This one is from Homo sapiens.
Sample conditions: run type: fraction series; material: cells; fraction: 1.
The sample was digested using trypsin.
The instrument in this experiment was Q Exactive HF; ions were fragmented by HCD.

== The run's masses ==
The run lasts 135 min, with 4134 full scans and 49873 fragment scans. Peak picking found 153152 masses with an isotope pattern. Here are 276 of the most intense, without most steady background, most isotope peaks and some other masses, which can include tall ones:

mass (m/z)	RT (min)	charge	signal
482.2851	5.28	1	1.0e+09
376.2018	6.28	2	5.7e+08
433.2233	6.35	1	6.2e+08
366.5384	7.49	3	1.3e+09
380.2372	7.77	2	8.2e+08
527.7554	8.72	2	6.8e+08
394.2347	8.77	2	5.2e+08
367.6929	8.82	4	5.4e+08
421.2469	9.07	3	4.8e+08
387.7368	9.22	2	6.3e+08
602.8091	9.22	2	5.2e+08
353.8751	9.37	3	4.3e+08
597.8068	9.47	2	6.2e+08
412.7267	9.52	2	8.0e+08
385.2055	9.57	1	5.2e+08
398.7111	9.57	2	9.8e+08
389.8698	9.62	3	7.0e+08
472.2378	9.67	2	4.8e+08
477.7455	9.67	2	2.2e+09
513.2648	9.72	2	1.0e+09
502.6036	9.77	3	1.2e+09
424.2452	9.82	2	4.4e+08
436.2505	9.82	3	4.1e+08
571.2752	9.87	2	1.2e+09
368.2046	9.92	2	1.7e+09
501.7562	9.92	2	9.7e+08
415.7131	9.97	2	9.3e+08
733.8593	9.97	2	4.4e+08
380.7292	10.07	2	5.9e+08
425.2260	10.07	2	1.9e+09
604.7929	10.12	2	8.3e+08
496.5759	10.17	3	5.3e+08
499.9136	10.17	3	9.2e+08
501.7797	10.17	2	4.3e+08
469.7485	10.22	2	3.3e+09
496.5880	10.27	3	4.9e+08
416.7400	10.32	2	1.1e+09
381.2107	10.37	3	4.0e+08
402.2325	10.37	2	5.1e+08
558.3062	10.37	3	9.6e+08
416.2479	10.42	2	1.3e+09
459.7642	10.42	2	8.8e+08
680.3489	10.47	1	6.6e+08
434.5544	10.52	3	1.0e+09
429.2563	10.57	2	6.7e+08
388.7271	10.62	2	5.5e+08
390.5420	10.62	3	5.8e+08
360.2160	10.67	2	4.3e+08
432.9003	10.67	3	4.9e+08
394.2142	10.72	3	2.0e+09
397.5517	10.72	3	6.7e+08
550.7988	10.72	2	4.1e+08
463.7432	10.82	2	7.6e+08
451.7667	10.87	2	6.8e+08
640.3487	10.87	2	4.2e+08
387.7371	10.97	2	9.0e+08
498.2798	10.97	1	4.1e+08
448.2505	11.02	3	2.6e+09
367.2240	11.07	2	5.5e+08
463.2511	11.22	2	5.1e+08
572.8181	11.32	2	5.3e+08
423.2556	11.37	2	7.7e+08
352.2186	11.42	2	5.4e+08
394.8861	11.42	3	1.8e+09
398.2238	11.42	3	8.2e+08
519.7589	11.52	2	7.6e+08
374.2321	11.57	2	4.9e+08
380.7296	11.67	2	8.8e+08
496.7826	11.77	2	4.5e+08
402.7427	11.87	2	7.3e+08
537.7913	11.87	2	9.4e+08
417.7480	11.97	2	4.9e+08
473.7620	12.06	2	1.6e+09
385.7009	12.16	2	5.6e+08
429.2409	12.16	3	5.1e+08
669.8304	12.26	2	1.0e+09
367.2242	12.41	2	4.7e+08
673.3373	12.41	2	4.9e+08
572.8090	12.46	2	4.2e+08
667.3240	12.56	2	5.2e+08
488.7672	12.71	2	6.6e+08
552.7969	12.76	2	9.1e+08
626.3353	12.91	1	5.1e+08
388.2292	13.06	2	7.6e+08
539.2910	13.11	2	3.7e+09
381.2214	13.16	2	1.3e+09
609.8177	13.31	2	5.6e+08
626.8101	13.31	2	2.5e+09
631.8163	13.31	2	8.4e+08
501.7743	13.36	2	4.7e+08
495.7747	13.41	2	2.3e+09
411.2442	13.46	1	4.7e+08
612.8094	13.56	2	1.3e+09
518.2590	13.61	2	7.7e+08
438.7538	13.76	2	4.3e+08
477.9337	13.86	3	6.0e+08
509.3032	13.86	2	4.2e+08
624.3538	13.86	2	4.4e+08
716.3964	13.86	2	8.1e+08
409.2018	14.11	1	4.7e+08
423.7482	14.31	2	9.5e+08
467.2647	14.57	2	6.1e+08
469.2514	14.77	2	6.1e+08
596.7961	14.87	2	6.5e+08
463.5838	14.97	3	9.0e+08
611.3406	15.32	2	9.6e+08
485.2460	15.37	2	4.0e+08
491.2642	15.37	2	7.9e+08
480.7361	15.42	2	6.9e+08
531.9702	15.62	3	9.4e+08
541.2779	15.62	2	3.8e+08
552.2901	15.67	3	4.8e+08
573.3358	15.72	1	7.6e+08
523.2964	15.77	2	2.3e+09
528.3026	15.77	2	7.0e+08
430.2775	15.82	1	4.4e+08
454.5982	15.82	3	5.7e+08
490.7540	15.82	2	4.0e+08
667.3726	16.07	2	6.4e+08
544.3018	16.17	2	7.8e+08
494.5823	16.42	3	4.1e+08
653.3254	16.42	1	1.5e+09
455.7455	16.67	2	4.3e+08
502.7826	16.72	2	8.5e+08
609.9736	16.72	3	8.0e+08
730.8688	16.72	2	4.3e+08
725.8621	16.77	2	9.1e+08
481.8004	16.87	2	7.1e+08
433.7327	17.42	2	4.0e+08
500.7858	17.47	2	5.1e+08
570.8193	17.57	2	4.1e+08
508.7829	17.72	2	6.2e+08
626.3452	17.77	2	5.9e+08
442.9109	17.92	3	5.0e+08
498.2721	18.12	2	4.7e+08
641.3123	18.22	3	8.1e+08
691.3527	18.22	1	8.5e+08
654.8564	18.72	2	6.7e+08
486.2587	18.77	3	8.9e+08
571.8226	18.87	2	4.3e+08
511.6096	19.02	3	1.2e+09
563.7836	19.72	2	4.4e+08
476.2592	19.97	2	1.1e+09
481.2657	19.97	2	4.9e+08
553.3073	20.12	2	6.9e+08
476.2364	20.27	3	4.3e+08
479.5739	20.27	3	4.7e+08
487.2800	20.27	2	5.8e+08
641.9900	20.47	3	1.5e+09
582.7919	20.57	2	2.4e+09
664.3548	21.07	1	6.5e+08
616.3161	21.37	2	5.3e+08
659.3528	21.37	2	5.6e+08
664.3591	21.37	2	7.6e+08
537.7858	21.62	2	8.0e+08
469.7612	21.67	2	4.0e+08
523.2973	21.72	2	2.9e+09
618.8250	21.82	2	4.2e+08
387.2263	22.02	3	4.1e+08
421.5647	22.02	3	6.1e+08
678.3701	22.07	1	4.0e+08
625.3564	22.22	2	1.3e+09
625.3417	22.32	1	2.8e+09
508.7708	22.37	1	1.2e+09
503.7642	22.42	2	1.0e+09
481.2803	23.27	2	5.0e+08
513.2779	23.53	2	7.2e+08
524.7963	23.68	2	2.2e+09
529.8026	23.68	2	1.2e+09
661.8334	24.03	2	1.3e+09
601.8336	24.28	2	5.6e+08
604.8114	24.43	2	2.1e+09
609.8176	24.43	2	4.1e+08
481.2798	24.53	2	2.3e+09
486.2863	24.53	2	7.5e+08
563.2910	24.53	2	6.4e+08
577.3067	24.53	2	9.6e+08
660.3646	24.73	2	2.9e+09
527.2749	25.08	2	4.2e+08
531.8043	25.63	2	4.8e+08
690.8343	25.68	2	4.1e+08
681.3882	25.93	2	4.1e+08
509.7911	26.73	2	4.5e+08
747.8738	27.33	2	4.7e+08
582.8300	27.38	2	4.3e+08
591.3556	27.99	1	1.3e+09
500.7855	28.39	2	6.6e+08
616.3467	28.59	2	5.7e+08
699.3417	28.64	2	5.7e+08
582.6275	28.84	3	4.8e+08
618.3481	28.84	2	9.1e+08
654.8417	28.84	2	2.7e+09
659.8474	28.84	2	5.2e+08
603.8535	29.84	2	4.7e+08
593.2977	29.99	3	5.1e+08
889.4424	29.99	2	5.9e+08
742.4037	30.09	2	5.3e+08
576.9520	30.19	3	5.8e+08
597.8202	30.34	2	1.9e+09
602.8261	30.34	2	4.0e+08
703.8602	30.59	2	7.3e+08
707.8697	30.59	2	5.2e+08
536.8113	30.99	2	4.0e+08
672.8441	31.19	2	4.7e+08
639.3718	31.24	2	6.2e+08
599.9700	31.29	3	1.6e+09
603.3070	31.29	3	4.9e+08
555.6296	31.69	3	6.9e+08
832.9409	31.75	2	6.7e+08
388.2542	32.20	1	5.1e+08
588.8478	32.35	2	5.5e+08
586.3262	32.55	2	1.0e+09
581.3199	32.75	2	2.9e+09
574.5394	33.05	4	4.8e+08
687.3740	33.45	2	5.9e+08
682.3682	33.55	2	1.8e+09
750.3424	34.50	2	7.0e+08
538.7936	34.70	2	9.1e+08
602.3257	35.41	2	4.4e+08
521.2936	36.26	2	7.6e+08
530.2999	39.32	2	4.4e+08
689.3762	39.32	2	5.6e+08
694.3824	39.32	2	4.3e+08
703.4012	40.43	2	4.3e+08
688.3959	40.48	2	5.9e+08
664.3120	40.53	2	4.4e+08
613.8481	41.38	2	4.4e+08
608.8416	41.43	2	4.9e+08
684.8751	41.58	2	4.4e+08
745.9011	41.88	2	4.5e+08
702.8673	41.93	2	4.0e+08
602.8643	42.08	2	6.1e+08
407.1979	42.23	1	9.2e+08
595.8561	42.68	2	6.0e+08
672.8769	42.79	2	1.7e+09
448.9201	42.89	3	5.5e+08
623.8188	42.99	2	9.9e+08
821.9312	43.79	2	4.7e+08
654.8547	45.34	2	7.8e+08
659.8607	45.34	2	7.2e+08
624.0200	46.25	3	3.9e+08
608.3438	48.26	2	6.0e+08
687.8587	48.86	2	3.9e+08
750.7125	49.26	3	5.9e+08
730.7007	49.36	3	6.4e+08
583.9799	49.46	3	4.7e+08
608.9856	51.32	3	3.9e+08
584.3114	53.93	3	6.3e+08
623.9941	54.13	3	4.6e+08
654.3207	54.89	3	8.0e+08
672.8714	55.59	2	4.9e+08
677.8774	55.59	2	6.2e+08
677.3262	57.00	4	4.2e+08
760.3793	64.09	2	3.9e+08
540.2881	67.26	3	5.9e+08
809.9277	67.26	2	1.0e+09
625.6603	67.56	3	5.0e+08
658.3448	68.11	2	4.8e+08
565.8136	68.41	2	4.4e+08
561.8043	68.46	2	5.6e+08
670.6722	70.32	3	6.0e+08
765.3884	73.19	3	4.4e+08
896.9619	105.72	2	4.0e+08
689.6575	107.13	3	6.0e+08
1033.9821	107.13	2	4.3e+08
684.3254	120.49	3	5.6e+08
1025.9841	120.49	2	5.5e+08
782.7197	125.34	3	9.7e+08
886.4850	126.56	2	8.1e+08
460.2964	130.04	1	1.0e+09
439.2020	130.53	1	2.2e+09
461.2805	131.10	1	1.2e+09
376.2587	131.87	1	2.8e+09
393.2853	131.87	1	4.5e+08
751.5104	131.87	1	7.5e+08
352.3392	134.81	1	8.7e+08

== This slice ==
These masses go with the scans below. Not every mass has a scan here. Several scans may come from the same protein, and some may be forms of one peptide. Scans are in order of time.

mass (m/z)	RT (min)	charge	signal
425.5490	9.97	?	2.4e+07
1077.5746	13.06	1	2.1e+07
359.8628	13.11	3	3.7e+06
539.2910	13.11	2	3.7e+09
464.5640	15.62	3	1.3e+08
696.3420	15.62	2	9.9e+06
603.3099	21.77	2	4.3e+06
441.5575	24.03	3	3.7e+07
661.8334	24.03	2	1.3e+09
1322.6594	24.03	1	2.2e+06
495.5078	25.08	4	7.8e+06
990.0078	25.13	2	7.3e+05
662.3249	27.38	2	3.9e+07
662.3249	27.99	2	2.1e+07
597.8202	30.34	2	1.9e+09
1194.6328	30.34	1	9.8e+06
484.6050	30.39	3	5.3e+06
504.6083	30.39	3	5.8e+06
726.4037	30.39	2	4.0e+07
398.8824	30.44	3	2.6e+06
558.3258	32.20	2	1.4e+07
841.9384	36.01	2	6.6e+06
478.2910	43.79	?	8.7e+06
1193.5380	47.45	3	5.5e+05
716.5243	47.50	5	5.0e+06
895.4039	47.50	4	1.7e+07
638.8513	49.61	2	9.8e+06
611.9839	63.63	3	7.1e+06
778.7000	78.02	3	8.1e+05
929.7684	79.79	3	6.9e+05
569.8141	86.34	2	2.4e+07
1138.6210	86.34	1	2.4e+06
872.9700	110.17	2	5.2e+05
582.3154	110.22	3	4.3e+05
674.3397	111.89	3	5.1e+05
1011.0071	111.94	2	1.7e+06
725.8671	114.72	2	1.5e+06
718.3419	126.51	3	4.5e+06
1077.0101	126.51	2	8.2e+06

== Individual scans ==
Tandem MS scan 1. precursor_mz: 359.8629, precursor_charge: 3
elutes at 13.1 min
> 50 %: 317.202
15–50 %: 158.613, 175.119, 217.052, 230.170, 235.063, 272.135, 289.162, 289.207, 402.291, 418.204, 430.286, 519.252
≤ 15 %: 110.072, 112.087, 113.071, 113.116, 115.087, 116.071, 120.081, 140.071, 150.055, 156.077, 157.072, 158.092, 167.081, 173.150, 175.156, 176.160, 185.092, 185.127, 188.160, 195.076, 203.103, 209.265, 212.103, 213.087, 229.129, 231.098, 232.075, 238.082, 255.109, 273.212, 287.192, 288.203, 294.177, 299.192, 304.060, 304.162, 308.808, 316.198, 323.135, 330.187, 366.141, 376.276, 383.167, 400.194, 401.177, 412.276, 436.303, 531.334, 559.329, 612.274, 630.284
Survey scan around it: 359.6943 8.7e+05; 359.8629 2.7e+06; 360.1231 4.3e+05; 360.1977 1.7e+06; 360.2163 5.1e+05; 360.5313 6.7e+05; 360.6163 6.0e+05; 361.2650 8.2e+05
Peak identities: b1 (317.202) | whole tag (230.170) | b2 (430.286) | y2 (289.162) | y1 (175.119) | a1 (289.207) | a2 (402.291) | y2-NH3 (272.135) | y4 (519.252) | y3 (418.204) | y1-NH3 (158.092) | b3 (559.329) | y3-H2O (400.194) | imm. R-NH3 (112.087) | a3 (531.334) | y5-H2O (630.284) | int. ET-H2O (213.087) | int. ET-CO (203.103) | b2-H2O (412.276) | y3-NH3 (401.177) | int. ET (231.098)
Plausible peptides:
- (+229.16)-SLETENR: 99%
Source protein: Keratin, type I cytoskeletal 18 (KRT18, P05783) (or a close relative)

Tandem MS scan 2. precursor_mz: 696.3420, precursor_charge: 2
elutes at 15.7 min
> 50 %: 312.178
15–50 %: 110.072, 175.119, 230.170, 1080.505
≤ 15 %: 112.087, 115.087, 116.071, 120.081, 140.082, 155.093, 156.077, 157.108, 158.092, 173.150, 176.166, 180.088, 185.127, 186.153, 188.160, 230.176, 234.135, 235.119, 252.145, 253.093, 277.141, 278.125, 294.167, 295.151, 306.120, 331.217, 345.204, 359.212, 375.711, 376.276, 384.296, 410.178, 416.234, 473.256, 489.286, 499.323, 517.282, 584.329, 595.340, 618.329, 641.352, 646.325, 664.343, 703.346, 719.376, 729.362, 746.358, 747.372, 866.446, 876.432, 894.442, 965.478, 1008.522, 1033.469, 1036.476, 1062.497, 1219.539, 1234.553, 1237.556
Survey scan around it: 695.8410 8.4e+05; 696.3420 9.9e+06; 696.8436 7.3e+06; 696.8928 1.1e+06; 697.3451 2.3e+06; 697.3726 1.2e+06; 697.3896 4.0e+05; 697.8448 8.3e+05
Peak identities: y2 (312.178) | y1 (175.119) | imm. H (110.072) | whole tag (230.170) | b8 (1080.505) | b4 (646.325) | y2-H2O (294.167) | b5 (747.372) | b1 (359.212) | y2-NH3 (295.151) | b6 (894.442) | a1 (331.217) | y1-NH3 (158.092) | a4 (618.329) | b3 (517.282) | a6 (866.446) | b2 (416.234) | b7 (965.478) | y1-H2O (157.108) | imm. R-NH3 (112.087) | a3 (489.286) | imm. F (120.081) | a5 (719.376) | b5-H2O (729.362) | int. DH (253.093) | b6-H2O (876.432) | y9 (1033.469) | b8-H2O (1062.497) | y6 (746.358) | y3-NH3 (410.178)
Plausible peptides:
- (+229.16)-EGTETFADHR: 99%
Source protein: Talin-1 (TLN1, Q9Y490)

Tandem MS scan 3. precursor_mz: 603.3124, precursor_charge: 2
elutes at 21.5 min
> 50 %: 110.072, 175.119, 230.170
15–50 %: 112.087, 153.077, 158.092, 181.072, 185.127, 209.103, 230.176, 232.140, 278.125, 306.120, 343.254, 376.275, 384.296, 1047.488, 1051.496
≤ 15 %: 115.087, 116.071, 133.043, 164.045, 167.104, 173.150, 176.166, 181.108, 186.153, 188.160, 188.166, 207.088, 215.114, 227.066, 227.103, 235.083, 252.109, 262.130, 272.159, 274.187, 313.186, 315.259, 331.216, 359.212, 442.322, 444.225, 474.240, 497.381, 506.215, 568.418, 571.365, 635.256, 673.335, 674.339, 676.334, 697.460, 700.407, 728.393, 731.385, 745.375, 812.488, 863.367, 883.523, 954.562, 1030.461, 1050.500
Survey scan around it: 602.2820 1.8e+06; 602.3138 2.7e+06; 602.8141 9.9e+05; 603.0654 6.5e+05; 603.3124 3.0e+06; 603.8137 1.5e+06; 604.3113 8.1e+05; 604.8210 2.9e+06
Peak identities: whole tag (230.170) | y1 (175.119) | y2 (232.140) | y1-NH3 (158.092) | b1 (343.254) | imm. R-NH3 (112.087) | b3 (571.365) | b4 (700.407) | y7 (863.367) | b2 (442.322) | a1 (315.259) | y5 (635.256) | y2-NH3 (215.114) | imm. C(cam) (133.043) | y4 (506.215)
Plausible peptides:
- (+229.16)-LVEEC(+57.02)NGR: 99%
Source protein: Phosphatidylserine lipase ABHD16A (ABHD16A, O95870)

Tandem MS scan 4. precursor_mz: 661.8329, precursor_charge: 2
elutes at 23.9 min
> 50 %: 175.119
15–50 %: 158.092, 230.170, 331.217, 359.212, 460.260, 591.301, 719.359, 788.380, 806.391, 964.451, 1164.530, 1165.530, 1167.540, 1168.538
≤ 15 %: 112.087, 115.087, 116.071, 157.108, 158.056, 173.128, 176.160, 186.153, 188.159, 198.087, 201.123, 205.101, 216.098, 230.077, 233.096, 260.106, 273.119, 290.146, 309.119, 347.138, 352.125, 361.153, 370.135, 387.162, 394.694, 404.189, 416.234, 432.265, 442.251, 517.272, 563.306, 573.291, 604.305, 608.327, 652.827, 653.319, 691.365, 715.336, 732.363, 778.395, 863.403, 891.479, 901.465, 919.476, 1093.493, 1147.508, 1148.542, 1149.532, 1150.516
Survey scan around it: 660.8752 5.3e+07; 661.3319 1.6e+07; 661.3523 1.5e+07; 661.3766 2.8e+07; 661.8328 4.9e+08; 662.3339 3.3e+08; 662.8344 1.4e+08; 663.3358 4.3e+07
Peak identities: y1 (175.119) | whole tag (230.170) | b4 (719.359) | b3 (591.301) | b5 (806.391) | b2 (460.260) | b1 (359.212) | y8 (964.451) | a1 (331.217) | y1-NH3 (158.092) | b5-H2O (788.380) | y3-NH3 (387.162) | a4 (691.365) | y5 (604.305) | imm. R-NH3 (112.087) | y2-NH3 (273.119) | y7 (863.403) | a5 (778.395) | a3 (563.306) | y6 (732.363) | a2 (432.265) | int. SL-CO (173.128) | y2 (290.146) | int. ND (230.077) | b8 (1148.542) | b6 (919.476) | y3 (404.189) | a6 (891.479) | int. QS-H2O (198.087) | int. TM-CO (205.101) | int. TM (233.096) | y4 (517.272) | y1-H2O (157.108) | int. MQ (260.106) | p-NH3^2 (653.319) | b3-H2O (573.291) | int. QS (216.098) | b2-H2O (442.251) | int. SL (201.123) | b6-H2O (901.465) | int. MQS (347.138) | y6-NH3 (715.336) | p-H2O^2 (652.827) | int. TMQ (361.153)
Plausible peptides:
- (+229.16)-ETMQSLNDR: 99%
Source protein: Keratin, type I cytoskeletal 18 (KRT18, P05783) (or a close relative)

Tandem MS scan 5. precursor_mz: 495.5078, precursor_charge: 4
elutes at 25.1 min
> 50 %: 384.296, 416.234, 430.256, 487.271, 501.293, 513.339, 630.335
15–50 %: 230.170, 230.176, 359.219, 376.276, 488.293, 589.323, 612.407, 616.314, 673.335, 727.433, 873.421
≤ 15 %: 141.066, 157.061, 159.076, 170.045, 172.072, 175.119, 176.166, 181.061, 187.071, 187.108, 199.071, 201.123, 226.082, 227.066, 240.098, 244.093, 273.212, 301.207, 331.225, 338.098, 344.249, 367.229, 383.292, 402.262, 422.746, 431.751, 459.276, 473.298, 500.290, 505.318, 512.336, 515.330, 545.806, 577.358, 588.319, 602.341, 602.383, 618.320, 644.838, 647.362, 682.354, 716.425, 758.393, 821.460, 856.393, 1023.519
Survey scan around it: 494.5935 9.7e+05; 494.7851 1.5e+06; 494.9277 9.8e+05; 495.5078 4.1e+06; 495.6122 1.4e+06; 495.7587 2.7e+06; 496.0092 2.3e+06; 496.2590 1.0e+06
Peak identities: b2 (416.234) | b3 (487.271) | y6^2 (488.293) | whole tag (230.170) | y8^2 (589.323) | b4 (616.314) | y1 (376.276) | b5 (673.335) | y4^2 (367.229) | y7^2 (545.806) | y5^2 (431.751) | a4 (588.319) | a3 (459.276) | y10^2 (682.354) | b1 (301.207) | y4-NH3 (716.425) | y3-NH3 (602.383) | y5-H2O^2 (422.746) | a1 (273.212) | y9-H2O^2 (644.838)
Plausible peptides:
- (+229.16)-ADAEGESDLENSRK(+229.16): 99%
Source protein: Talin-1 (TLN1, Q9Y490)

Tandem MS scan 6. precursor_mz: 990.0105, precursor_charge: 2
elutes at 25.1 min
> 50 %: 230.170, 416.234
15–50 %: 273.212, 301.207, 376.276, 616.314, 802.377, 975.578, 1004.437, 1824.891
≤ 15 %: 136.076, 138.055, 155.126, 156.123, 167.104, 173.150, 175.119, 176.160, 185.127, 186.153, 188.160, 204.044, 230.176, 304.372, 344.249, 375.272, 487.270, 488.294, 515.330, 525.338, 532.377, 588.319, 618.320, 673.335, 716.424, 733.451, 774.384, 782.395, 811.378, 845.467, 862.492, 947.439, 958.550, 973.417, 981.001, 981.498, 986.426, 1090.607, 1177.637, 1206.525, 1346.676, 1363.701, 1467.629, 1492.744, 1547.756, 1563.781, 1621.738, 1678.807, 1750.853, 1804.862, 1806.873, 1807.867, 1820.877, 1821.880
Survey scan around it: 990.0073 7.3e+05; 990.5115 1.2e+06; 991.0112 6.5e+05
Same neutral mass as scan 5, at another charge and at about the same time. Recurring here: that scan's b1, b2, b3, b4, b5 and y1.
Peak identities: whole tag (230.170) | b2 (416.234) | y1 (376.276) | y6 (975.578) | b4 (616.314) | b8 (1004.437) | a1 (273.212) | b1 (301.207) | b6 (802.377) | y12 (1563.781) | b3 (487.270) | y10 (1363.701) | y4 (733.451) | p-NH3^2 (981.498) | y12^2 (782.395) | y4-NH3 (716.424) | y8 (1177.637) | a4 (588.319) | a6 (774.384) | b5 (673.335) | y6-NH3 (958.550) | p-H2O^2 (981.001) | y11 (1492.744) | y5 (862.492) | y7 (1090.607) | y10-NH3 (1346.676) | y5-NH3 (845.467) | b8-H2O (986.426) | y2 (532.377) | y13 (1678.807)
Plausible peptides:
- (+229.16)-ADAEGESDLENSRK(+229.16): 99%
Source protein: Talin-1 (TLN1, Q9Y490)

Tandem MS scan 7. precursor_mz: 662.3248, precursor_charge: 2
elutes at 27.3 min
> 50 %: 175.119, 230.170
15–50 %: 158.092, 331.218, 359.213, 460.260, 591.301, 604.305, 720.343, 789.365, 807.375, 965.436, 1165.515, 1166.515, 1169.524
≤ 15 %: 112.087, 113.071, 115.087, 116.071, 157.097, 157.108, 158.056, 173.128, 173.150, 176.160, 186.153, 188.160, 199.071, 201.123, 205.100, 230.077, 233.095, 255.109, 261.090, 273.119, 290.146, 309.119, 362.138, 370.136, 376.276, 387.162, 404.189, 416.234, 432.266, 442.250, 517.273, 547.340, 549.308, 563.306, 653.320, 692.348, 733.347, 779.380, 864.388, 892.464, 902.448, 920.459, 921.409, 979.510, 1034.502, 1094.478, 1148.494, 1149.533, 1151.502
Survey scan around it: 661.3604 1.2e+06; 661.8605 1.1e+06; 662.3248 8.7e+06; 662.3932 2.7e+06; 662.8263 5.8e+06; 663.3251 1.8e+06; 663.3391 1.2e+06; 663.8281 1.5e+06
Compared with scan 4, this peptide measures about 0.98 Da heavier. Shared peaks include that scan's b1, b2, b3, y1, y2, y3, y4 and y5. Shifted by that mass: scan 4's b4 to 720.343, b5 to 807.375, b6 to 920.459, b8 to 1149.533, y6 to 733.347.
Peak identities: y1 (175.119) | whole tag (230.170) | b4 (720.343) | b5 (807.375) | b1 (359.213) | b2 (460.260) | y5 (604.305) | b3 (591.301) | y8 (965.436) | a1 (331.218) | y1-NH3 (158.092) | b5-H2O (789.365) | a4 (692.348) | y3-NH3 (387.162) | imm. R-NH3 (112.087) | a5 (779.380) | y2-NH3 (273.119) | int. SL-CO (173.128) | y7 (864.388) | a3 (563.306) | a2 (432.266) | y2 (290.146) | y6 (733.347) | b6 (920.459) | int. TM (233.095) | y3 (404.189) | b6-H2O (902.448) | int. ND (230.077) | y4 (517.273) | int. SL (201.123) | a6 (892.464) | b8 (1149.533) | int. TM-CO (205.100) | y1-H2O (157.108) | b7 (1034.502) | int. MQ(+0.98) (261.090) | b2-H2O (442.250) | int. TMQ(+0.98) (362.138) | p-H2O^2 (653.320)
Plausible peptides:
- (+229.16)-ETMQ(+0.98)SLNDR: 99%
Source protein: Keratin, type I cytoskeletal 18 (KRT18, P05783) (or a close relative)

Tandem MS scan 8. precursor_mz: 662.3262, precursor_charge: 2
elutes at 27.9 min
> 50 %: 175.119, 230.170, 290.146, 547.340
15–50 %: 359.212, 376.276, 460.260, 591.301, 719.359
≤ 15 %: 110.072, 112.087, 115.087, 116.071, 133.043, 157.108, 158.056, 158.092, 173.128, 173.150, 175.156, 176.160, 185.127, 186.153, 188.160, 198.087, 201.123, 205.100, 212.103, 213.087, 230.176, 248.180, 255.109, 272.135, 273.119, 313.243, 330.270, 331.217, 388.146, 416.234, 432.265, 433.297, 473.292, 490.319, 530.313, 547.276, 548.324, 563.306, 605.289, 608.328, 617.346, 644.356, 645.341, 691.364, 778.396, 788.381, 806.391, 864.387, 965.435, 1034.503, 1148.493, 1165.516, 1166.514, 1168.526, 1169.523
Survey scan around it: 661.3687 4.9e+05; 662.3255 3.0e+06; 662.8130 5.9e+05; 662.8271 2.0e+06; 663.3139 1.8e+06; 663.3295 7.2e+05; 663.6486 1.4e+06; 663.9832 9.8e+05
The same precursor as scan 7. A modification may sit on another residue here, which would move the fragments between the two sites. The peaks in common include that scan's b1, b2, b3, b7, y1, y2, y7 and y8.
Peak identities: whole tag (230.170) | y1 (175.119) | y2 (290.146) | b2 (460.260) | b1 (359.212) | b4 (719.359) | b3 (591.301) | y1-NH3 (158.092) | b5 (806.391) | a1 (331.217) | y2-NH3 (273.119) | b7 (1034.503) | imm. R-NH3 (112.087) | y8 (965.435) | b5-H2O (788.381) | a4 (691.364) | a3 (563.306) | a5 (778.396) | y7 (864.387) | a2 (432.265) | y3-NH3 (388.146) | int. SL-CO (173.128) | y2-H2O (272.135) | int. SL (201.123) | y1-H2O (157.108) | y5 (605.289)
Plausible peptides:
- (+229.16)-ETMQSLN(+0.98)DR: 99%
Source protein: Keratin, type I cytoskeletal 18 (KRT18, P05783) (or a close relative)

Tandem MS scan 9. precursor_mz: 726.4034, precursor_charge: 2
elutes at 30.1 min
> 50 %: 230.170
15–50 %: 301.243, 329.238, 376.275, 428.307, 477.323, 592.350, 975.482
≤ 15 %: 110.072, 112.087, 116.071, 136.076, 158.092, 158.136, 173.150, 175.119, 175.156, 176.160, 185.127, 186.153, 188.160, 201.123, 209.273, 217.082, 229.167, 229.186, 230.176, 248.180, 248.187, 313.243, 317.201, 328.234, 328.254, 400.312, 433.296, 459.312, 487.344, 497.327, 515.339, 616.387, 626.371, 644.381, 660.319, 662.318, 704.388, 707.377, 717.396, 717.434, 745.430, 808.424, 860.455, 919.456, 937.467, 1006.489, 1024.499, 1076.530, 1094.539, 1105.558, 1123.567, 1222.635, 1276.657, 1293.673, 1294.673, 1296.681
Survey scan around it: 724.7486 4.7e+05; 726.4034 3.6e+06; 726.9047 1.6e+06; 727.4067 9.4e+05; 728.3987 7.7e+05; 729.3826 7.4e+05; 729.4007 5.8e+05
Peak identities: whole tag (230.170) | b1 (329.238) | y2 (477.323) | a1 (301.243) | b2 (428.307) | y3 (592.350) | y1 (376.275) | b7 (975.482) | b6 (860.455) | y7 (1024.499) | y8 (1123.567) | b4 (644.381) | b3 (515.339) | y5 (808.424) | a2 (400.312) | a4 (616.387) | y4 (707.377) | b5 (745.430) | y6 (937.467) | b8 (1076.530) | y8-H2O (1105.558) | int. SE (217.082) | y7-H2O (1006.489) | p-H2O^2 (717.396) | a5 (717.434) | a3 (487.344) | y2-H2O (459.312) | b3-H2O (497.327) | b4-H2O (626.371) | y6-H2O (919.456)
Plausible peptides:
- (+229.16)-VVSETN(+0.98)DTK(+229.16): 99%
Source protein: Keratin, type I cytoskeletal 18 (KRT18, P05783) (or a close relative)

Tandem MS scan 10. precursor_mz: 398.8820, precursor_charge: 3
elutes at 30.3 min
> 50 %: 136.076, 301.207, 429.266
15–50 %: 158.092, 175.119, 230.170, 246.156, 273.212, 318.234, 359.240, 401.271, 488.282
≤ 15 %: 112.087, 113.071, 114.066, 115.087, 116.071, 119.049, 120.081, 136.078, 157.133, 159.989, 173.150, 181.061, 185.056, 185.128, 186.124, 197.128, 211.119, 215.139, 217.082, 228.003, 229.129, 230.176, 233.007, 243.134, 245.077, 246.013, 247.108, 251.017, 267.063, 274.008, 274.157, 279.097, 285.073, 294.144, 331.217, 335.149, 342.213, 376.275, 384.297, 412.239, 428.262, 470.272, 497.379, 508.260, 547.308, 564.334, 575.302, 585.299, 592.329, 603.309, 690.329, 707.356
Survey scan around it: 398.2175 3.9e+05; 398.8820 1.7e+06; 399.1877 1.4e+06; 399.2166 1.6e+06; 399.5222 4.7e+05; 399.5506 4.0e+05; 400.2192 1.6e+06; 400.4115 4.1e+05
Peak identities: imm. Y (136.076) | b2 (429.266) | b1 (301.207) | y1 (175.119) | whole tag (230.170) | y2 (246.156) | y4 (488.282) | y3 (359.240) | a1 (273.212) | a2 (401.271) | y1-NH3 (158.092) | y2-NH3 (229.129) | y5 (603.309) | y4-H2O (470.272) | b4 (707.356) | int. DE (245.077) | int. EL-CO (215.139) | a3 (564.334) | b3-NH3 (575.302) | b3 (592.329) | imm. R-NH3 (112.087) | int. DE-CO (217.082) | int. LA (185.128) | b2-NH3 (412.239) | int. YD (279.097) | b4-NH3 (690.329) | y3-NH3 (342.213) | int. LA-CO (157.133) | int. EL (243.134) | y5-H2O (585.299)
Plausible peptides:
- (+229.16)-AQYDELAR: 99%
Source protein: Keratin, type I cytoskeletal 18 (KRT18, P05783) (or a close relative)

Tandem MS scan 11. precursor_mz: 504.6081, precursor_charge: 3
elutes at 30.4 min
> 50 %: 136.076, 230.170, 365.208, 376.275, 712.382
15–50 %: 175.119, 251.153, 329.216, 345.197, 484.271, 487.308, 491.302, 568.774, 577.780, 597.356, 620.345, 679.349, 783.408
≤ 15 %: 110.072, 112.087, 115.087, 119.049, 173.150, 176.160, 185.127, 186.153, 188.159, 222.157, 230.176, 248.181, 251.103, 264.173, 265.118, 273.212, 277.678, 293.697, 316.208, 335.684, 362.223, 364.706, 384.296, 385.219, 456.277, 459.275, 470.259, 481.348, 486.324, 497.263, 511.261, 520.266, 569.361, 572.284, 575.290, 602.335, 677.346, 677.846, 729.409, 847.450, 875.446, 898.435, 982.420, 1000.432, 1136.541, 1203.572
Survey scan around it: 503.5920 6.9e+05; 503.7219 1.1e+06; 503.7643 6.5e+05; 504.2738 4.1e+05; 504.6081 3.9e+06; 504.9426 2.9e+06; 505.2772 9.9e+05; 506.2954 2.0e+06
Peak identities: b4^2 (365.208) | whole tag (230.170) | y1 (376.275) | imm. Y (136.076) | b4-NH3 (712.382) | y2 (491.302) | b2-NH3 (484.271) | b2^2 (251.153) | y3 (620.345) | y4 (783.408) | b1 (345.197) | b7^2 (568.774) | b3-NH3 (597.356) | y3-H2O (602.335) | b4 (729.409) | y5 (898.435) | b5-NH3 (875.446) | imm. R-NH3 (112.087) | b6^2 (511.261) | int. RLD (385.219) | b7 (1136.541)
Plausible peptides:
- (+229.16)-DRLDYEDK(+229.16): 99%
Source protein: Liprin-beta-1 (PPFIBP1, Q86W92)

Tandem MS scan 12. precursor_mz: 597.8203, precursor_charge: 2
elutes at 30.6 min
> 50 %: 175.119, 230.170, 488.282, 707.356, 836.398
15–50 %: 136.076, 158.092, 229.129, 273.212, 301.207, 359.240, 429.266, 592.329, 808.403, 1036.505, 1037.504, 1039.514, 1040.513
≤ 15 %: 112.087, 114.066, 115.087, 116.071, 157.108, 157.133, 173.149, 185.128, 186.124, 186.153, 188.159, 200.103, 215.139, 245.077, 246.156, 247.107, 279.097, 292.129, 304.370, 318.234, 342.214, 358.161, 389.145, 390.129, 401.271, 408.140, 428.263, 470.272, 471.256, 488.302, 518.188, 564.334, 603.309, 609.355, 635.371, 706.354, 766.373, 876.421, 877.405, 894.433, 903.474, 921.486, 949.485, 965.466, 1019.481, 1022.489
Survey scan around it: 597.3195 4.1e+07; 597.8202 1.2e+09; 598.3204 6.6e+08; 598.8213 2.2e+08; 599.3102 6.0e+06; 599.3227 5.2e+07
The same neutral mass as scan 10, at another charge and at about the same time. The peaks in common include that scan's b2, b3, b4, y1, y2, y3, y4 and y5.
Peak identities: b4 (707.356) | y1 (175.119) | b5 (836.398) | y4 (488.282) | whole tag (230.170) | b2 (429.266) | b1 (301.207) | a5 (808.403) | y1-NH3 (158.092) | y3 (359.240) | y2-NH3 (229.129) | a1 (273.212) | b3 (592.329) | imm. Y (136.076) | int. DE (245.077) | a3 (564.334) | b6 (949.485) | imm. R-NH3 (112.087) | a2 (401.271) | int. YD (279.097) | y4-H2O (470.272) | int. YDE (408.140) | y2 (246.156) | y6 (766.373) | y7 (894.433) | y5 (603.309) | a6 (921.486) | int. YDE-H2O (390.129) | y3-NH3 (342.214) | int. LA (185.128) | y1-H2O (157.108) | int. LA-CO (157.133) | y4-NH3 (471.256) | y7-H2O (876.421) | int. QY (292.129) | int. DEL (358.161) | y7-NH3 (877.405)
Plausible peptides:
- (+229.16)-AQYDELAR: 99%
Source protein: Keratin, type I cytoskeletal 18 (KRT18, P05783) (or a close relative)

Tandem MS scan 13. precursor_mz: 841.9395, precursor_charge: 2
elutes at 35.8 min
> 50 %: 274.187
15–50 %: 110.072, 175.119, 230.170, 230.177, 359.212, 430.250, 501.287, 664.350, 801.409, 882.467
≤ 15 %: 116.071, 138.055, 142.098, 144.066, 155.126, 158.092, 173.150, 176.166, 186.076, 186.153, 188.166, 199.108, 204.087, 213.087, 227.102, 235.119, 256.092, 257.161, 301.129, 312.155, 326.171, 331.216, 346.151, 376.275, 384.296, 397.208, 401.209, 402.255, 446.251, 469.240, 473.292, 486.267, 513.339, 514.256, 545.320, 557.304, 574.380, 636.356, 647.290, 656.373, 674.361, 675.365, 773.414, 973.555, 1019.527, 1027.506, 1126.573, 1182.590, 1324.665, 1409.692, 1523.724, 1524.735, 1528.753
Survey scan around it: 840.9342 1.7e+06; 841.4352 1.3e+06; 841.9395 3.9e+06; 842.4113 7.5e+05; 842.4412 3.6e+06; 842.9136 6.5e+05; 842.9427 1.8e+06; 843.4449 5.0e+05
Peak identities: y2 (274.187) | b3 (501.287) | b4 (664.350) | y1 (175.119) | y8 (882.467) | whole tag (230.170) | b5 (801.409) | b2 (430.250) | b1 (359.212) | imm. H (110.072) | a5 (773.414) | a4 (636.356) | int. PD (213.087) | y4-NH3 (469.240) | b7^2 (514.256) | int. PE (227.102) | y2-NH3 (257.161) | y6 (656.373) | a3 (473.292) | a1 (331.216) | y9 (1019.527) | int. PEV (326.171) | y1-NH3 (158.092) | a2 (402.255) | y12 (1324.665) | int. HP (235.119) | int. PEVA (397.208) | y10 (1182.590) | int. PE-CO (199.108) | b7 (1027.506) | y5 (557.304) | y4 (486.267) | int. YH (301.129) | int. PDV (312.155) | b8 (1126.573) | b11 (1409.692)
Plausible peptides:
- (+229.16)-EAAYHPEVAPDVR: 99%
Source protein: Talin-1 (TLN1, Q9Y490)

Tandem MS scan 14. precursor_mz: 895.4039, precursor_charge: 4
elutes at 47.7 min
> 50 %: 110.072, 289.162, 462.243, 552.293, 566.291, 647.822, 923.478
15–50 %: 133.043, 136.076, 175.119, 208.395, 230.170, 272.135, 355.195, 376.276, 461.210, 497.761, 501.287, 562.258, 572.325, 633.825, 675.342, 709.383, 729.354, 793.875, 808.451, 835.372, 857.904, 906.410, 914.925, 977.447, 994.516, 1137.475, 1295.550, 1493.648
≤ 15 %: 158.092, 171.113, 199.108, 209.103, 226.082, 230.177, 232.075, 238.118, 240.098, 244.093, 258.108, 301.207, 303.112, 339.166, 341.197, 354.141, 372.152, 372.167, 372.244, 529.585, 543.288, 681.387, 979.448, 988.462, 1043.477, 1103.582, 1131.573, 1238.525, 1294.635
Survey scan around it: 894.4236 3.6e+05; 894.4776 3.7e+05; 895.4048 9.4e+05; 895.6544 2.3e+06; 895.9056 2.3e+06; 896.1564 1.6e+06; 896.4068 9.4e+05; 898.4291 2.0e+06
Peak identities: y2 (289.162) | imm. H (110.072) | b9^2 (566.291) | b7^2 (462.243) | b7 (923.478) | b10^2 (647.822) | y5 (562.258) | y8 (906.410) | b8 (994.516) | b8^2 (497.761) | b4 (572.325) | b3 (501.287) | b5 (709.383) | y9 (977.447) | b5^2 (355.195) | b12^2 (793.875) | whole tag (230.170) | imm. Y (136.076) | b11^2 (729.354) | y7 (835.372) | y2-NH3 (272.135) | y1 (175.119) | y6 (675.342) | y4 (461.210) | b6 (808.451) | y14 (1493.648) | y12 (1295.550) | b13^2 (857.904) | y10 (1137.475) | imm. C(cam) (133.043) | b14^2 (914.925) | int. PT (199.108) | b9 (1131.573) | b15^2 (979.448) | int. NE-H2O (226.082) | a5 (681.387) | int. PT-CO (171.113) | b2 (372.244) | int. EQN-H2O (354.141) | y11 (1238.525) | int. EQ-H2O (240.098) | int. C(+57.02)AA (303.112) | int. AH (209.103) | b1 (301.207) | a9 (1103.582) | int. C(+57.02)A (232.075) | b12^3 (529.585) | int. EQN (372.152) | b16^2 (1043.477) | int. NE (244.093) | int. AHY (372.167) | y1-NH3 (158.092) | b10 (1294.635) | int. EQ (258.108)
Plausible peptides:
- (+229.16)-AAEAHVDAHYYEQNEQPTGTC(+57.02)AAC(+57.02)ITGDNR: 99%
Source protein: Adenosine kinase (ADK, P55263)

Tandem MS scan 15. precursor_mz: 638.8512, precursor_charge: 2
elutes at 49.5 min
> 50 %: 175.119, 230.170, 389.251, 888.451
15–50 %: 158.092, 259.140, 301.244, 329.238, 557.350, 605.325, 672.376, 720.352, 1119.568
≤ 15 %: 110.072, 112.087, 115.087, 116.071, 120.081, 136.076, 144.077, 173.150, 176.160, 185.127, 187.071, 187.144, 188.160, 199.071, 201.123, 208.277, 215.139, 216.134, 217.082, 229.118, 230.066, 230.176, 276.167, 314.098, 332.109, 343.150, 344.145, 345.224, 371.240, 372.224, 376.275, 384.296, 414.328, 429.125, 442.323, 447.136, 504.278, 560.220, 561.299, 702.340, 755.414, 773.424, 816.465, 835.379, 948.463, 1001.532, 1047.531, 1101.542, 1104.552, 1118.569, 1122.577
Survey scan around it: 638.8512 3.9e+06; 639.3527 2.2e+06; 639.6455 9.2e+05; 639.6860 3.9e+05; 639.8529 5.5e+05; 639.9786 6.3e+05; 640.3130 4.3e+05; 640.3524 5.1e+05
Peak identities: whole tag (230.170) | b6 (888.451) | y3 (389.251) | y1 (175.119) | y5 (605.325) | b1 (329.238) | b4 (672.376) | a1 (301.244) | y6 (720.352) | b3 (557.350) | y2-NH3 (259.140) | y1-NH3 (158.092) | y8 (948.463) | b2 (442.323) | y2 (276.167) | int. DDTN(+0.98) (447.136) | int. IT (215.139) | int. DDT-H2O (314.098) | y7 (835.379) | int. DDT (332.109) | imm. R-NH3 (112.087) | b5 (773.424) | int. DT (217.082) | int. ID-CO (201.123) | int. ID (229.118) | int. DT-H2O (199.071) | int. IDD (344.145) | y4 (504.278) | y3-H2O (371.240) | y3-NH3 (372.224) | b5-H2O (755.414) | y6-H2O (702.340) | b7 (1001.532) | int. IT-CO (187.144) | a2 (414.328)
Plausible peptides:
- (+229.16)-VIDDTN(+0.98)ITR: 99%
Source protein: Keratin, type I cytoskeletal 18 (KRT18, P05783) (or a close relative)

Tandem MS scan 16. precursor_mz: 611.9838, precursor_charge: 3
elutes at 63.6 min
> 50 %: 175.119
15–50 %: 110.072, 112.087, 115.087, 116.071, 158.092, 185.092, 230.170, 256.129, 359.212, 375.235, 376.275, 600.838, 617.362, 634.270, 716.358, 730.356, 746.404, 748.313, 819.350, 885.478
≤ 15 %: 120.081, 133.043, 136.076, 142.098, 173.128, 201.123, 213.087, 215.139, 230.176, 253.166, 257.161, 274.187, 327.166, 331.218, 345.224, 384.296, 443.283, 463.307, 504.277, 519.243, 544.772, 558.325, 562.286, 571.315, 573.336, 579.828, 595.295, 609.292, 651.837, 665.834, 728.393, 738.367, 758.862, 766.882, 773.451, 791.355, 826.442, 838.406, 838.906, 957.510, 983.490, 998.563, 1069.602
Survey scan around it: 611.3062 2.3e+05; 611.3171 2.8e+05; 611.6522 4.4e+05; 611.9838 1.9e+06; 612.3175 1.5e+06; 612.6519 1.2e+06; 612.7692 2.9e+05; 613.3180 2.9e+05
Peak identities: y1 (175.119) | b3 (634.270) | whole tag (230.170) | b4 (748.313) | y1-NH3 (158.092) | y10^2 (600.838) | b5 (819.350) | b10^2 (730.356) | y6 (746.404) | y3 (375.235) | y5 (617.362) | y7-NH3 (885.478) | imm. R-NH3 (112.087) | b1 (359.212) | b2 (519.243) | b8^2 (609.292) | y8-NH3 (998.563) | int. TV-CO (173.128) | y6-H2O (728.393) | a5 (791.355) | y4 (504.277) | int. TV (201.123) | b9^2 (665.834) | a1 (331.218) | imm. C(cam) (133.043) | y2-NH3 (257.161) | b7^2 (544.772) | y12^2 (738.367) | y2 (274.187) | y9-NH3 (1069.602)
Plausible peptides:
- (+229.16)-EC(+57.02)DNALRELETVR: 99%
Source protein: Talin-1 (TLN1, Q9Y490)

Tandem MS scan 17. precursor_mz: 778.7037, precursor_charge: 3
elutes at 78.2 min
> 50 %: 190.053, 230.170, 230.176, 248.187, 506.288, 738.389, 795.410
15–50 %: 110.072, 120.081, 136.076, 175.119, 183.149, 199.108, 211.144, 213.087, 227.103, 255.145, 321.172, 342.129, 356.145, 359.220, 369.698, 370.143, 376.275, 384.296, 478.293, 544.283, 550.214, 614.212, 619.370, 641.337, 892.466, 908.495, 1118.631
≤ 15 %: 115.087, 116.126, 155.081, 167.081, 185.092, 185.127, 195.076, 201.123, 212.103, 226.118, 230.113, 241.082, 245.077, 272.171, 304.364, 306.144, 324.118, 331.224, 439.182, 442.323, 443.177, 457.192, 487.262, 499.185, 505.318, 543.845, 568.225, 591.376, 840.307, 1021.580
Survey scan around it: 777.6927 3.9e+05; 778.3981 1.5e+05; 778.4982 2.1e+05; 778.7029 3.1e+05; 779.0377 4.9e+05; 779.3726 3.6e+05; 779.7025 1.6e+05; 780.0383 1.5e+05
Peak identities: y9 (795.410) | y8 (738.389) | b1 (190.053) | b2-CH4SO (227.103) | y12 (1118.631) | y7 (641.337) | y10 (908.495) | int. PED (342.129) | b5-H2O (614.212) | y1 (175.119) | int. PEE (356.145) | y8^2 (369.698) | y6 (544.283) | y2-NH3 (255.145) | y7^2 (321.172) | b3-H2O (370.143) | y2 (272.171) | int. TPED (443.177) | int. PEDP (439.182) | int. PGG (212.103) | b7-H2O (840.307) | b5-CH4SO (568.225) | int. PED-H2O (324.118) | y11 (1021.580) | int. PEET (457.192) | b4-H2O (499.185) | y5 (487.262)
Plausible peptides:
- (+42.01)-M(+15.99)TPEDPEETQPLLGPPGGSAPR: 99%
Source protein: Solute carrier family 2, facilitated glucose transporter member 8 (SLC2A8, Q9NY64)

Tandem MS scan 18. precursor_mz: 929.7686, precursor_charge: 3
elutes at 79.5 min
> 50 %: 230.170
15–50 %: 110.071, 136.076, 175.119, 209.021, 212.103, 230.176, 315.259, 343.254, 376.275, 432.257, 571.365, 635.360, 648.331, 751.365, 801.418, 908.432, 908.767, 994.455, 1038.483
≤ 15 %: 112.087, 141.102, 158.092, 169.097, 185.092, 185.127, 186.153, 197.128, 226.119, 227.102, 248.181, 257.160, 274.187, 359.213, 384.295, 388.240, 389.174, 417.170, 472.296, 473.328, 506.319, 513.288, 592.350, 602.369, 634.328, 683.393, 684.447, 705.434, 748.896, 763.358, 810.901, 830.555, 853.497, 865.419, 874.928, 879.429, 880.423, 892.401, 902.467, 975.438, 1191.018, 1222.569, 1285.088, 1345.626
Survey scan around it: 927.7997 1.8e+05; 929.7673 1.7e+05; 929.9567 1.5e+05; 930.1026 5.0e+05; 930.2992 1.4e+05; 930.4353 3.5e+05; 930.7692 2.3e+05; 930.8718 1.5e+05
Peak identities: whole tag (230.170) | y1 (175.119) | y6 (648.331) | p-CH4SO^3 iso1 (908.767) | b6 (994.455) | y4 (432.257) | b1 (343.254) | p-CH4SO^3 (908.432) | a1 (315.259) | imm. Y (136.076) | b3 (635.360) | y1-NH3 (158.092) | b2 (506.319) | b5 (879.429) | b11^2 (810.901) | imm. R-NH3 (112.087) | y2 (274.187) | y9-CH4SO (975.438) | y7 (763.358) | y8 (892.401) | y12-CH4SO (1345.626) | y2-NH3 (257.160) | b8 (1222.569) | b12^2 (874.928)
Plausible peptides:
- (+229.16)-LYEEDDLDRLEQM(+15.99)EDSEGTVR: 99%
Source protein: Liprin-beta-1 (PPFIBP1, Q86W92)

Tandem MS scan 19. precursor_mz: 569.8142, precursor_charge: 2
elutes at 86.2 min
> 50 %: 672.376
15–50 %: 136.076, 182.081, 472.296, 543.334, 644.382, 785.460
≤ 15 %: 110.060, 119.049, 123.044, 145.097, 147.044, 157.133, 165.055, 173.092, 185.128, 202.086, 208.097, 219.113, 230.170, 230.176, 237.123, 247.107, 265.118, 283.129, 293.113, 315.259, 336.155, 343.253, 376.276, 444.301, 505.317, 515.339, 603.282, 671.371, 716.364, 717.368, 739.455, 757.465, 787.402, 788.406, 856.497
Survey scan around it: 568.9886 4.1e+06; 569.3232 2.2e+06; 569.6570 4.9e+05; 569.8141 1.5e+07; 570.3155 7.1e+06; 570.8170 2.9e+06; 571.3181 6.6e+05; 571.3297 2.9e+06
Peak identities: b4 (672.376) | b3 (543.334) | b2 (472.296) | a4 (644.382) | y1 (182.081) | b5 (785.460) | imm. Y (136.076) | whole tag (230.170) | y2 (283.129) | b1 (343.253) | a5 (757.465) | int. AT (173.092) | a3 (515.339) | b6 (856.497) | a1 (315.259) | y3-H2O (336.155) | a2 (444.301) | y2-H2O (265.118) | int. AT-CO (145.097) | int. IA (185.128) | int. IA-CO (157.133)
Plausible peptides:
- (+229.16)-LEAEIATY: 99%
Source protein: Keratin, type I cytoskeletal 18 (KRT18, P05783) (or a close relative)

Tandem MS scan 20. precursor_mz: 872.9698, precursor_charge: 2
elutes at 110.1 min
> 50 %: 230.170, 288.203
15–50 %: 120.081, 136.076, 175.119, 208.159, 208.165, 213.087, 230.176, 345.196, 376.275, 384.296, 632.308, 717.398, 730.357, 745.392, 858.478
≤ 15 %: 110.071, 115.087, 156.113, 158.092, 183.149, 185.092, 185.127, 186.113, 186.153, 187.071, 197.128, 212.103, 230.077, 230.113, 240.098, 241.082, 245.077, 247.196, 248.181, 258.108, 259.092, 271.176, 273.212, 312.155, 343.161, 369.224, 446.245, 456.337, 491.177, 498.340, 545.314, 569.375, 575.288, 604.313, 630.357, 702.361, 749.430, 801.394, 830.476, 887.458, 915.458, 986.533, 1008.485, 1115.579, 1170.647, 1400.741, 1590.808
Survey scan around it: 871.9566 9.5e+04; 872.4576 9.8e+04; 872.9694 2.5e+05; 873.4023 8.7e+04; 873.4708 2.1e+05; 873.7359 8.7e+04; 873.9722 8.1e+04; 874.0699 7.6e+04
Peak identities: y2 (288.203) | whole tag (230.170) | y1 (175.119) | b5 (745.392) | b4 (632.308) | b1 (345.196) | b6 (858.478) | a5 (717.398) | y2-NH3 (271.176) | a6 (830.476) | y10 (1170.647) | y1-NH3 (158.092) | b8 (1115.579) | b2 (446.245) | y12 (1400.741) | b7 (986.533) | y5 (630.357) | int. IND (343.161) | b3 (575.288) | a4 (604.313) | y7 (887.458)
Plausible peptides:
- (+229.16)-DTEGLIQEINDLR: 99%
Source protein: Liprin-beta-1 (PPFIBP1, Q86W92)

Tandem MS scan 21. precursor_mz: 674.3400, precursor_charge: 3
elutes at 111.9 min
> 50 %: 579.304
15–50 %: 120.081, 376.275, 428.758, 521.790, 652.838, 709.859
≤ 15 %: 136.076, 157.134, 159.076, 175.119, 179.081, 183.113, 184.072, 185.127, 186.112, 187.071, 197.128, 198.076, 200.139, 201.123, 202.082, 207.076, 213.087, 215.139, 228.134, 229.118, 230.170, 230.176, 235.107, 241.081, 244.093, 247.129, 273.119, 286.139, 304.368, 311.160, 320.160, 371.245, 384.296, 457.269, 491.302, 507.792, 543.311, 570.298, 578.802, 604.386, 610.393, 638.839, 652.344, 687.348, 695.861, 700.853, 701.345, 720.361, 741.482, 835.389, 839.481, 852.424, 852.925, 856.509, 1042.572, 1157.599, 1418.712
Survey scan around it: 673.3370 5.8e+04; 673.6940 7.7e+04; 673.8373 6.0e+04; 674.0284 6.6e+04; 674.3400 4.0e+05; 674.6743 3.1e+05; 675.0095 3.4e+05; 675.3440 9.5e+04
Peak identities: b8^2 (579.304) | b10^2 (709.859) | b5^2 (428.758) | imm. F (120.081) | b9^2 (652.838) | b7^2 (521.790) | b8 (1157.599) | b5 (856.509) | int. AL-CO (157.134) | y2 (247.129) | b8-H2O^2 (570.298) | whole tag (230.170) | b13^2 iso1 (852.925) | b10-H2O^2 (700.853) | b10-NH3^2 (701.345) | int. NL-CO (200.139) | b13^2 (852.424) | int. LGD (286.139) | b5-NH3 (839.481) | int. GDA (244.093) | b7 (1042.572) | int. AL (185.127) | b4 (741.482) | b4^2 (371.245) | b6^2 (457.269) | b10 (1418.712) | int. GE-CO (159.076) | y2-H2O (229.118) | int. GE (187.071) | int. NL (228.134)
Plausible peptides:
- (+229.16)-RLLEDGEDFNLGDALD: 99%
Source protein: Keratin, type I cytoskeletal 18 (KRT18, P05783) (or a close relative)

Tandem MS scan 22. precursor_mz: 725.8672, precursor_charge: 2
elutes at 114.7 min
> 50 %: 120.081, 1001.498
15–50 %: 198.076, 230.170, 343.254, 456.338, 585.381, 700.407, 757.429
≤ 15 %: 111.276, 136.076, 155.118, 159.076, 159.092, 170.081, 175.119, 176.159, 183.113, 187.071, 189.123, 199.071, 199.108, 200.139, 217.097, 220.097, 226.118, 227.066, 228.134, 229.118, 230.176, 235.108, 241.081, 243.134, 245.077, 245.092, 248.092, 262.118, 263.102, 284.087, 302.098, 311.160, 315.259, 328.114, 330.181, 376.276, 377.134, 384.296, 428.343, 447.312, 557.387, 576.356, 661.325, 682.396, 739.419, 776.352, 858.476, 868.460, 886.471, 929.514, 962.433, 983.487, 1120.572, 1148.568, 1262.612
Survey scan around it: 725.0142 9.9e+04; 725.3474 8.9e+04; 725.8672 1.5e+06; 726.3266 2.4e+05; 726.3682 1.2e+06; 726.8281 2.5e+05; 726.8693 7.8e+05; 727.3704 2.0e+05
Peak identities: imm. F (120.081) | b7 (1001.498) | b4 (700.407) | b1 (343.254) | b2 (456.338) | whole tag (230.170) | b3 (585.381) | b5 (757.429) | int. DF-CO (235.108) | b6 (886.471) | int. NL-CO (200.139) | a1 (315.259) | a6 (858.476) | b7-H2O (983.487) | int. GE (187.071) | int. FN (262.118) | y2 (189.123) | int. EDG-H2O (284.087) | int. NL (228.134) | int. EDG (302.098) | a3 (557.387) | a2 (428.343) | int. ED-H2O (227.066) | int. ED (245.077) | b8 (1148.568) | int. DF (263.102) | a8 (1120.572) | b6-H2O (868.460) | b4-H2O (682.396) | b5-H2O (739.419) | b9 (1262.612) | int. GE-CO (159.076) | int. LE (243.134)
Plausible peptides:
- (+229.16)-LLEDGEDFNLG: 99%
Source protein: Keratin, type I cytoskeletal 18 (KRT18, P05783) (or a close relative)

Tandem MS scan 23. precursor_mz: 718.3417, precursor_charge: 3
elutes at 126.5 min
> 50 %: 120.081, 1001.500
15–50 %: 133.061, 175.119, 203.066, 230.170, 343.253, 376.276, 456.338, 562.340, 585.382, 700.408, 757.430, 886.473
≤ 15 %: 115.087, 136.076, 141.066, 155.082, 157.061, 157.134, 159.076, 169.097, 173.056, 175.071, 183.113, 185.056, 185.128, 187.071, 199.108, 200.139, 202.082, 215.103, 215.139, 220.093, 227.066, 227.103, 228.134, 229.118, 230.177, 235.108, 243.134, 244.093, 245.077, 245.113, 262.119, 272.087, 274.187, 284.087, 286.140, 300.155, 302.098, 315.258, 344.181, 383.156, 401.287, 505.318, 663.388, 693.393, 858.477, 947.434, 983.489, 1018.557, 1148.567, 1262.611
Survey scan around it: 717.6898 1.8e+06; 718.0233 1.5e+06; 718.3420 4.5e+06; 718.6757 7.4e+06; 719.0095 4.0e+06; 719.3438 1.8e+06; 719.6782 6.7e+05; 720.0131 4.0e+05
Compared with scan 22, this peptide measures about 702.28 Da heavier. The peaks in common include scan 22's b2, b3, b4, b5, b6, b7, b8 and b9.
Peak identities: imm. F (120.081) | b7 (1001.500) | y1 (133.061) | b4 (700.408) | whole tag (230.170) | b3 (585.382) | b6 (886.473) | b1 (343.253) | b2 (456.338) | b5 (757.430) | y2-NH3 (203.066) | int. GE (187.071) | int. GDA (244.093) | b7-H2O (983.489) | b9 (1262.611) | y2 (220.093) | int. AL-CO (157.134) | int. EDG-H2O (284.087) | int. GE-CO (159.076) | int. LGD (286.140) | a1 (315.258) | b8 (1148.567) | int. EDG (302.098) | int. FN (262.119) | int. NL-CO (200.139) | y2-H2O (202.082) | int. LD (229.118) | int. SS (175.071) | int. SS-H2O (157.061) | a6 (858.477) | int. DAL (300.155) | int. DG (173.056) | int. AL (185.128) | int. ED-H2O (227.066) | int. LE (243.134) | int. ED (245.077) | int. LE-CO (215.139) | int. NL (228.134)
Plausible peptides:
- (+229.16)-LLEDGEDFNLGDALDSSN: 99%
Source protein: Keratin, type I cytoskeletal 18 (KRT18, P05783) (or a close relative)

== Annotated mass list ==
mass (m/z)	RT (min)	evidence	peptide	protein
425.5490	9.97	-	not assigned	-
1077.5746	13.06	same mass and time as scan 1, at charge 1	(+229.16)-SLETENR	KRT18 (or a close relative)
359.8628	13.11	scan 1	(+229.16)-SLETENR	KRT18 (or a close relative)
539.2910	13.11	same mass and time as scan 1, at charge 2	(+229.16)-SLETENR	KRT18 (or a close relative)
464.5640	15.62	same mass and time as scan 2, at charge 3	(+229.16)-EGTETFADHR	TLN1
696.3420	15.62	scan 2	(+229.16)-EGTETFADHR	TLN1
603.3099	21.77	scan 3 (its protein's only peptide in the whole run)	(+229.16)-LVEEC(+57.02)NGR	ABHD16A (rests on one peptide)
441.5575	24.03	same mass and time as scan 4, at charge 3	(+229.16)-ETMQSLNDR	KRT18 (or a close relative)
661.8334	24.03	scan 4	(+229.16)-ETMQSLNDR	KRT18 (or a close relative)
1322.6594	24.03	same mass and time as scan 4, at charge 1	(+229.16)-ETMQSLNDR	KRT18 (or a close relative)
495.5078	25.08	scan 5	(+229.16)-ADAEGESDLENSRK(+229.16)	TLN1
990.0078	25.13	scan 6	(+229.16)-ADAEGESDLENSRK(+229.16)	TLN1
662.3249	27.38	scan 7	(+229.16)-ETMQ(+0.98)SLNDR	KRT18 (or a close relative)
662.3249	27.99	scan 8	(+229.16)-ETMQSLN(+0.98)DR	KRT18 (or a close relative)
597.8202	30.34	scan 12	(+229.16)-AQYDELAR	KRT18 (or a close relative)
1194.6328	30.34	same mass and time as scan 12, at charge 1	(+229.16)-AQYDELAR	KRT18 (or a close relative)
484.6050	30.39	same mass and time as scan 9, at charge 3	(+229.16)-VVSETN(+0.98)DTK(+229.16)	KRT18 (or a close relative)
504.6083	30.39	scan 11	(+229.16)-DRLDYEDK(+229.16)	PPFIBP1
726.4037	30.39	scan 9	(+229.16)-VVSETN(+0.98)DTK(+229.16)	KRT18 (or a close relative)
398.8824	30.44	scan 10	(+229.16)-AQYDELAR	KRT18 (or a close relative)
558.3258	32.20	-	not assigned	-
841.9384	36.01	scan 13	(+229.16)-EAAYHPEVAPDVR	TLN1
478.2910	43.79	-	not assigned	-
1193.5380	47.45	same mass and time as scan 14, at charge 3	(+229.16)-AAEAHVDAHYYEQNEQPTGTC(+57.02)AAC(+57.02)ITGDNR	ADK
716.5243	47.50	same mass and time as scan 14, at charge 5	(+229.16)-AAEAHVDAHYYEQNEQPTGTC(+57.02)AAC(+57.02)ITGDNR	ADK
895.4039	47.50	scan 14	(+229.16)-AAEAHVDAHYYEQNEQPTGTC(+57.02)AAC(+57.02)ITGDNR	ADK
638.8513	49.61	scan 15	(+229.16)-VIDDTN(+0.98)ITR	KRT18 (or a close relative)
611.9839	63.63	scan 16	(+229.16)-EC(+57.02)DNALRELETVR	TLN1
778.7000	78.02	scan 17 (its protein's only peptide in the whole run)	(+42.01)-M(+15.99)TPEDPEETQPLLGPPGGSAPR	SLC2A8 (rests on one peptide)
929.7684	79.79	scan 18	(+229.16)-LYEEDDLDRLEQM(+15.99)EDSEGTVR	PPFIBP1
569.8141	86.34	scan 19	(+229.16)-LEAEIATY	KRT18 (or a close relative)
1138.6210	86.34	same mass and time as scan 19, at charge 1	(+229.16)-LEAEIATY	KRT18 (or a close relative)
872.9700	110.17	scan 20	(+229.16)-DTEGLIQEINDLR	PPFIBP1
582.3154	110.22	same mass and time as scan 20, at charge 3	(+229.16)-DTEGLIQEINDLR	PPFIBP1
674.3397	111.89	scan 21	(+229.16)-RLLEDGEDFNLGDALD	KRT18 (or a close relative)
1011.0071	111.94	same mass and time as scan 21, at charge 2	(+229.16)-RLLEDGEDFNLGDALD	KRT18 (or a close relative)
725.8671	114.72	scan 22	(+229.16)-LLEDGEDFNLG	KRT18 (or a close relative)
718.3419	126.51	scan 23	(+229.16)-LLEDGEDFNLGDALDSSN	KRT18 (or a close relative)
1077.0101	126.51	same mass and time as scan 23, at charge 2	(+229.16)-LLEDGEDFNLGDALDSSN	KRT18 (or a close relative)

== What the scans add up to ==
- Scans 1, 4, 7, 8, 9, 10, 12, 15, 19, 21, 22 and 23: 9 peptides of Keratin, type I cytoskeletal 18 (KRT18, P05783). These scans cover residues 82-90, 100-106, 188-196, 254-261, 373-380, 382-400 and 418-426 of its 430 residues. 1 of the peptides could also come from a close relative.
- Scans 2, 5, 6, 13 and 16: 4 peptides of Talin-1 (TLN1, Q9Y490). These scans cover residues 842-855, 1362-1374, 2007-2016 and 2221-2233 of its 2541 residues.
- Scans 11, 18 and 20: 3 peptides of Liprin-beta-1 (PPFIBP1, Q86W92). These scans cover residues 189-196, 199-211 and 950-970 of its 1011 residues.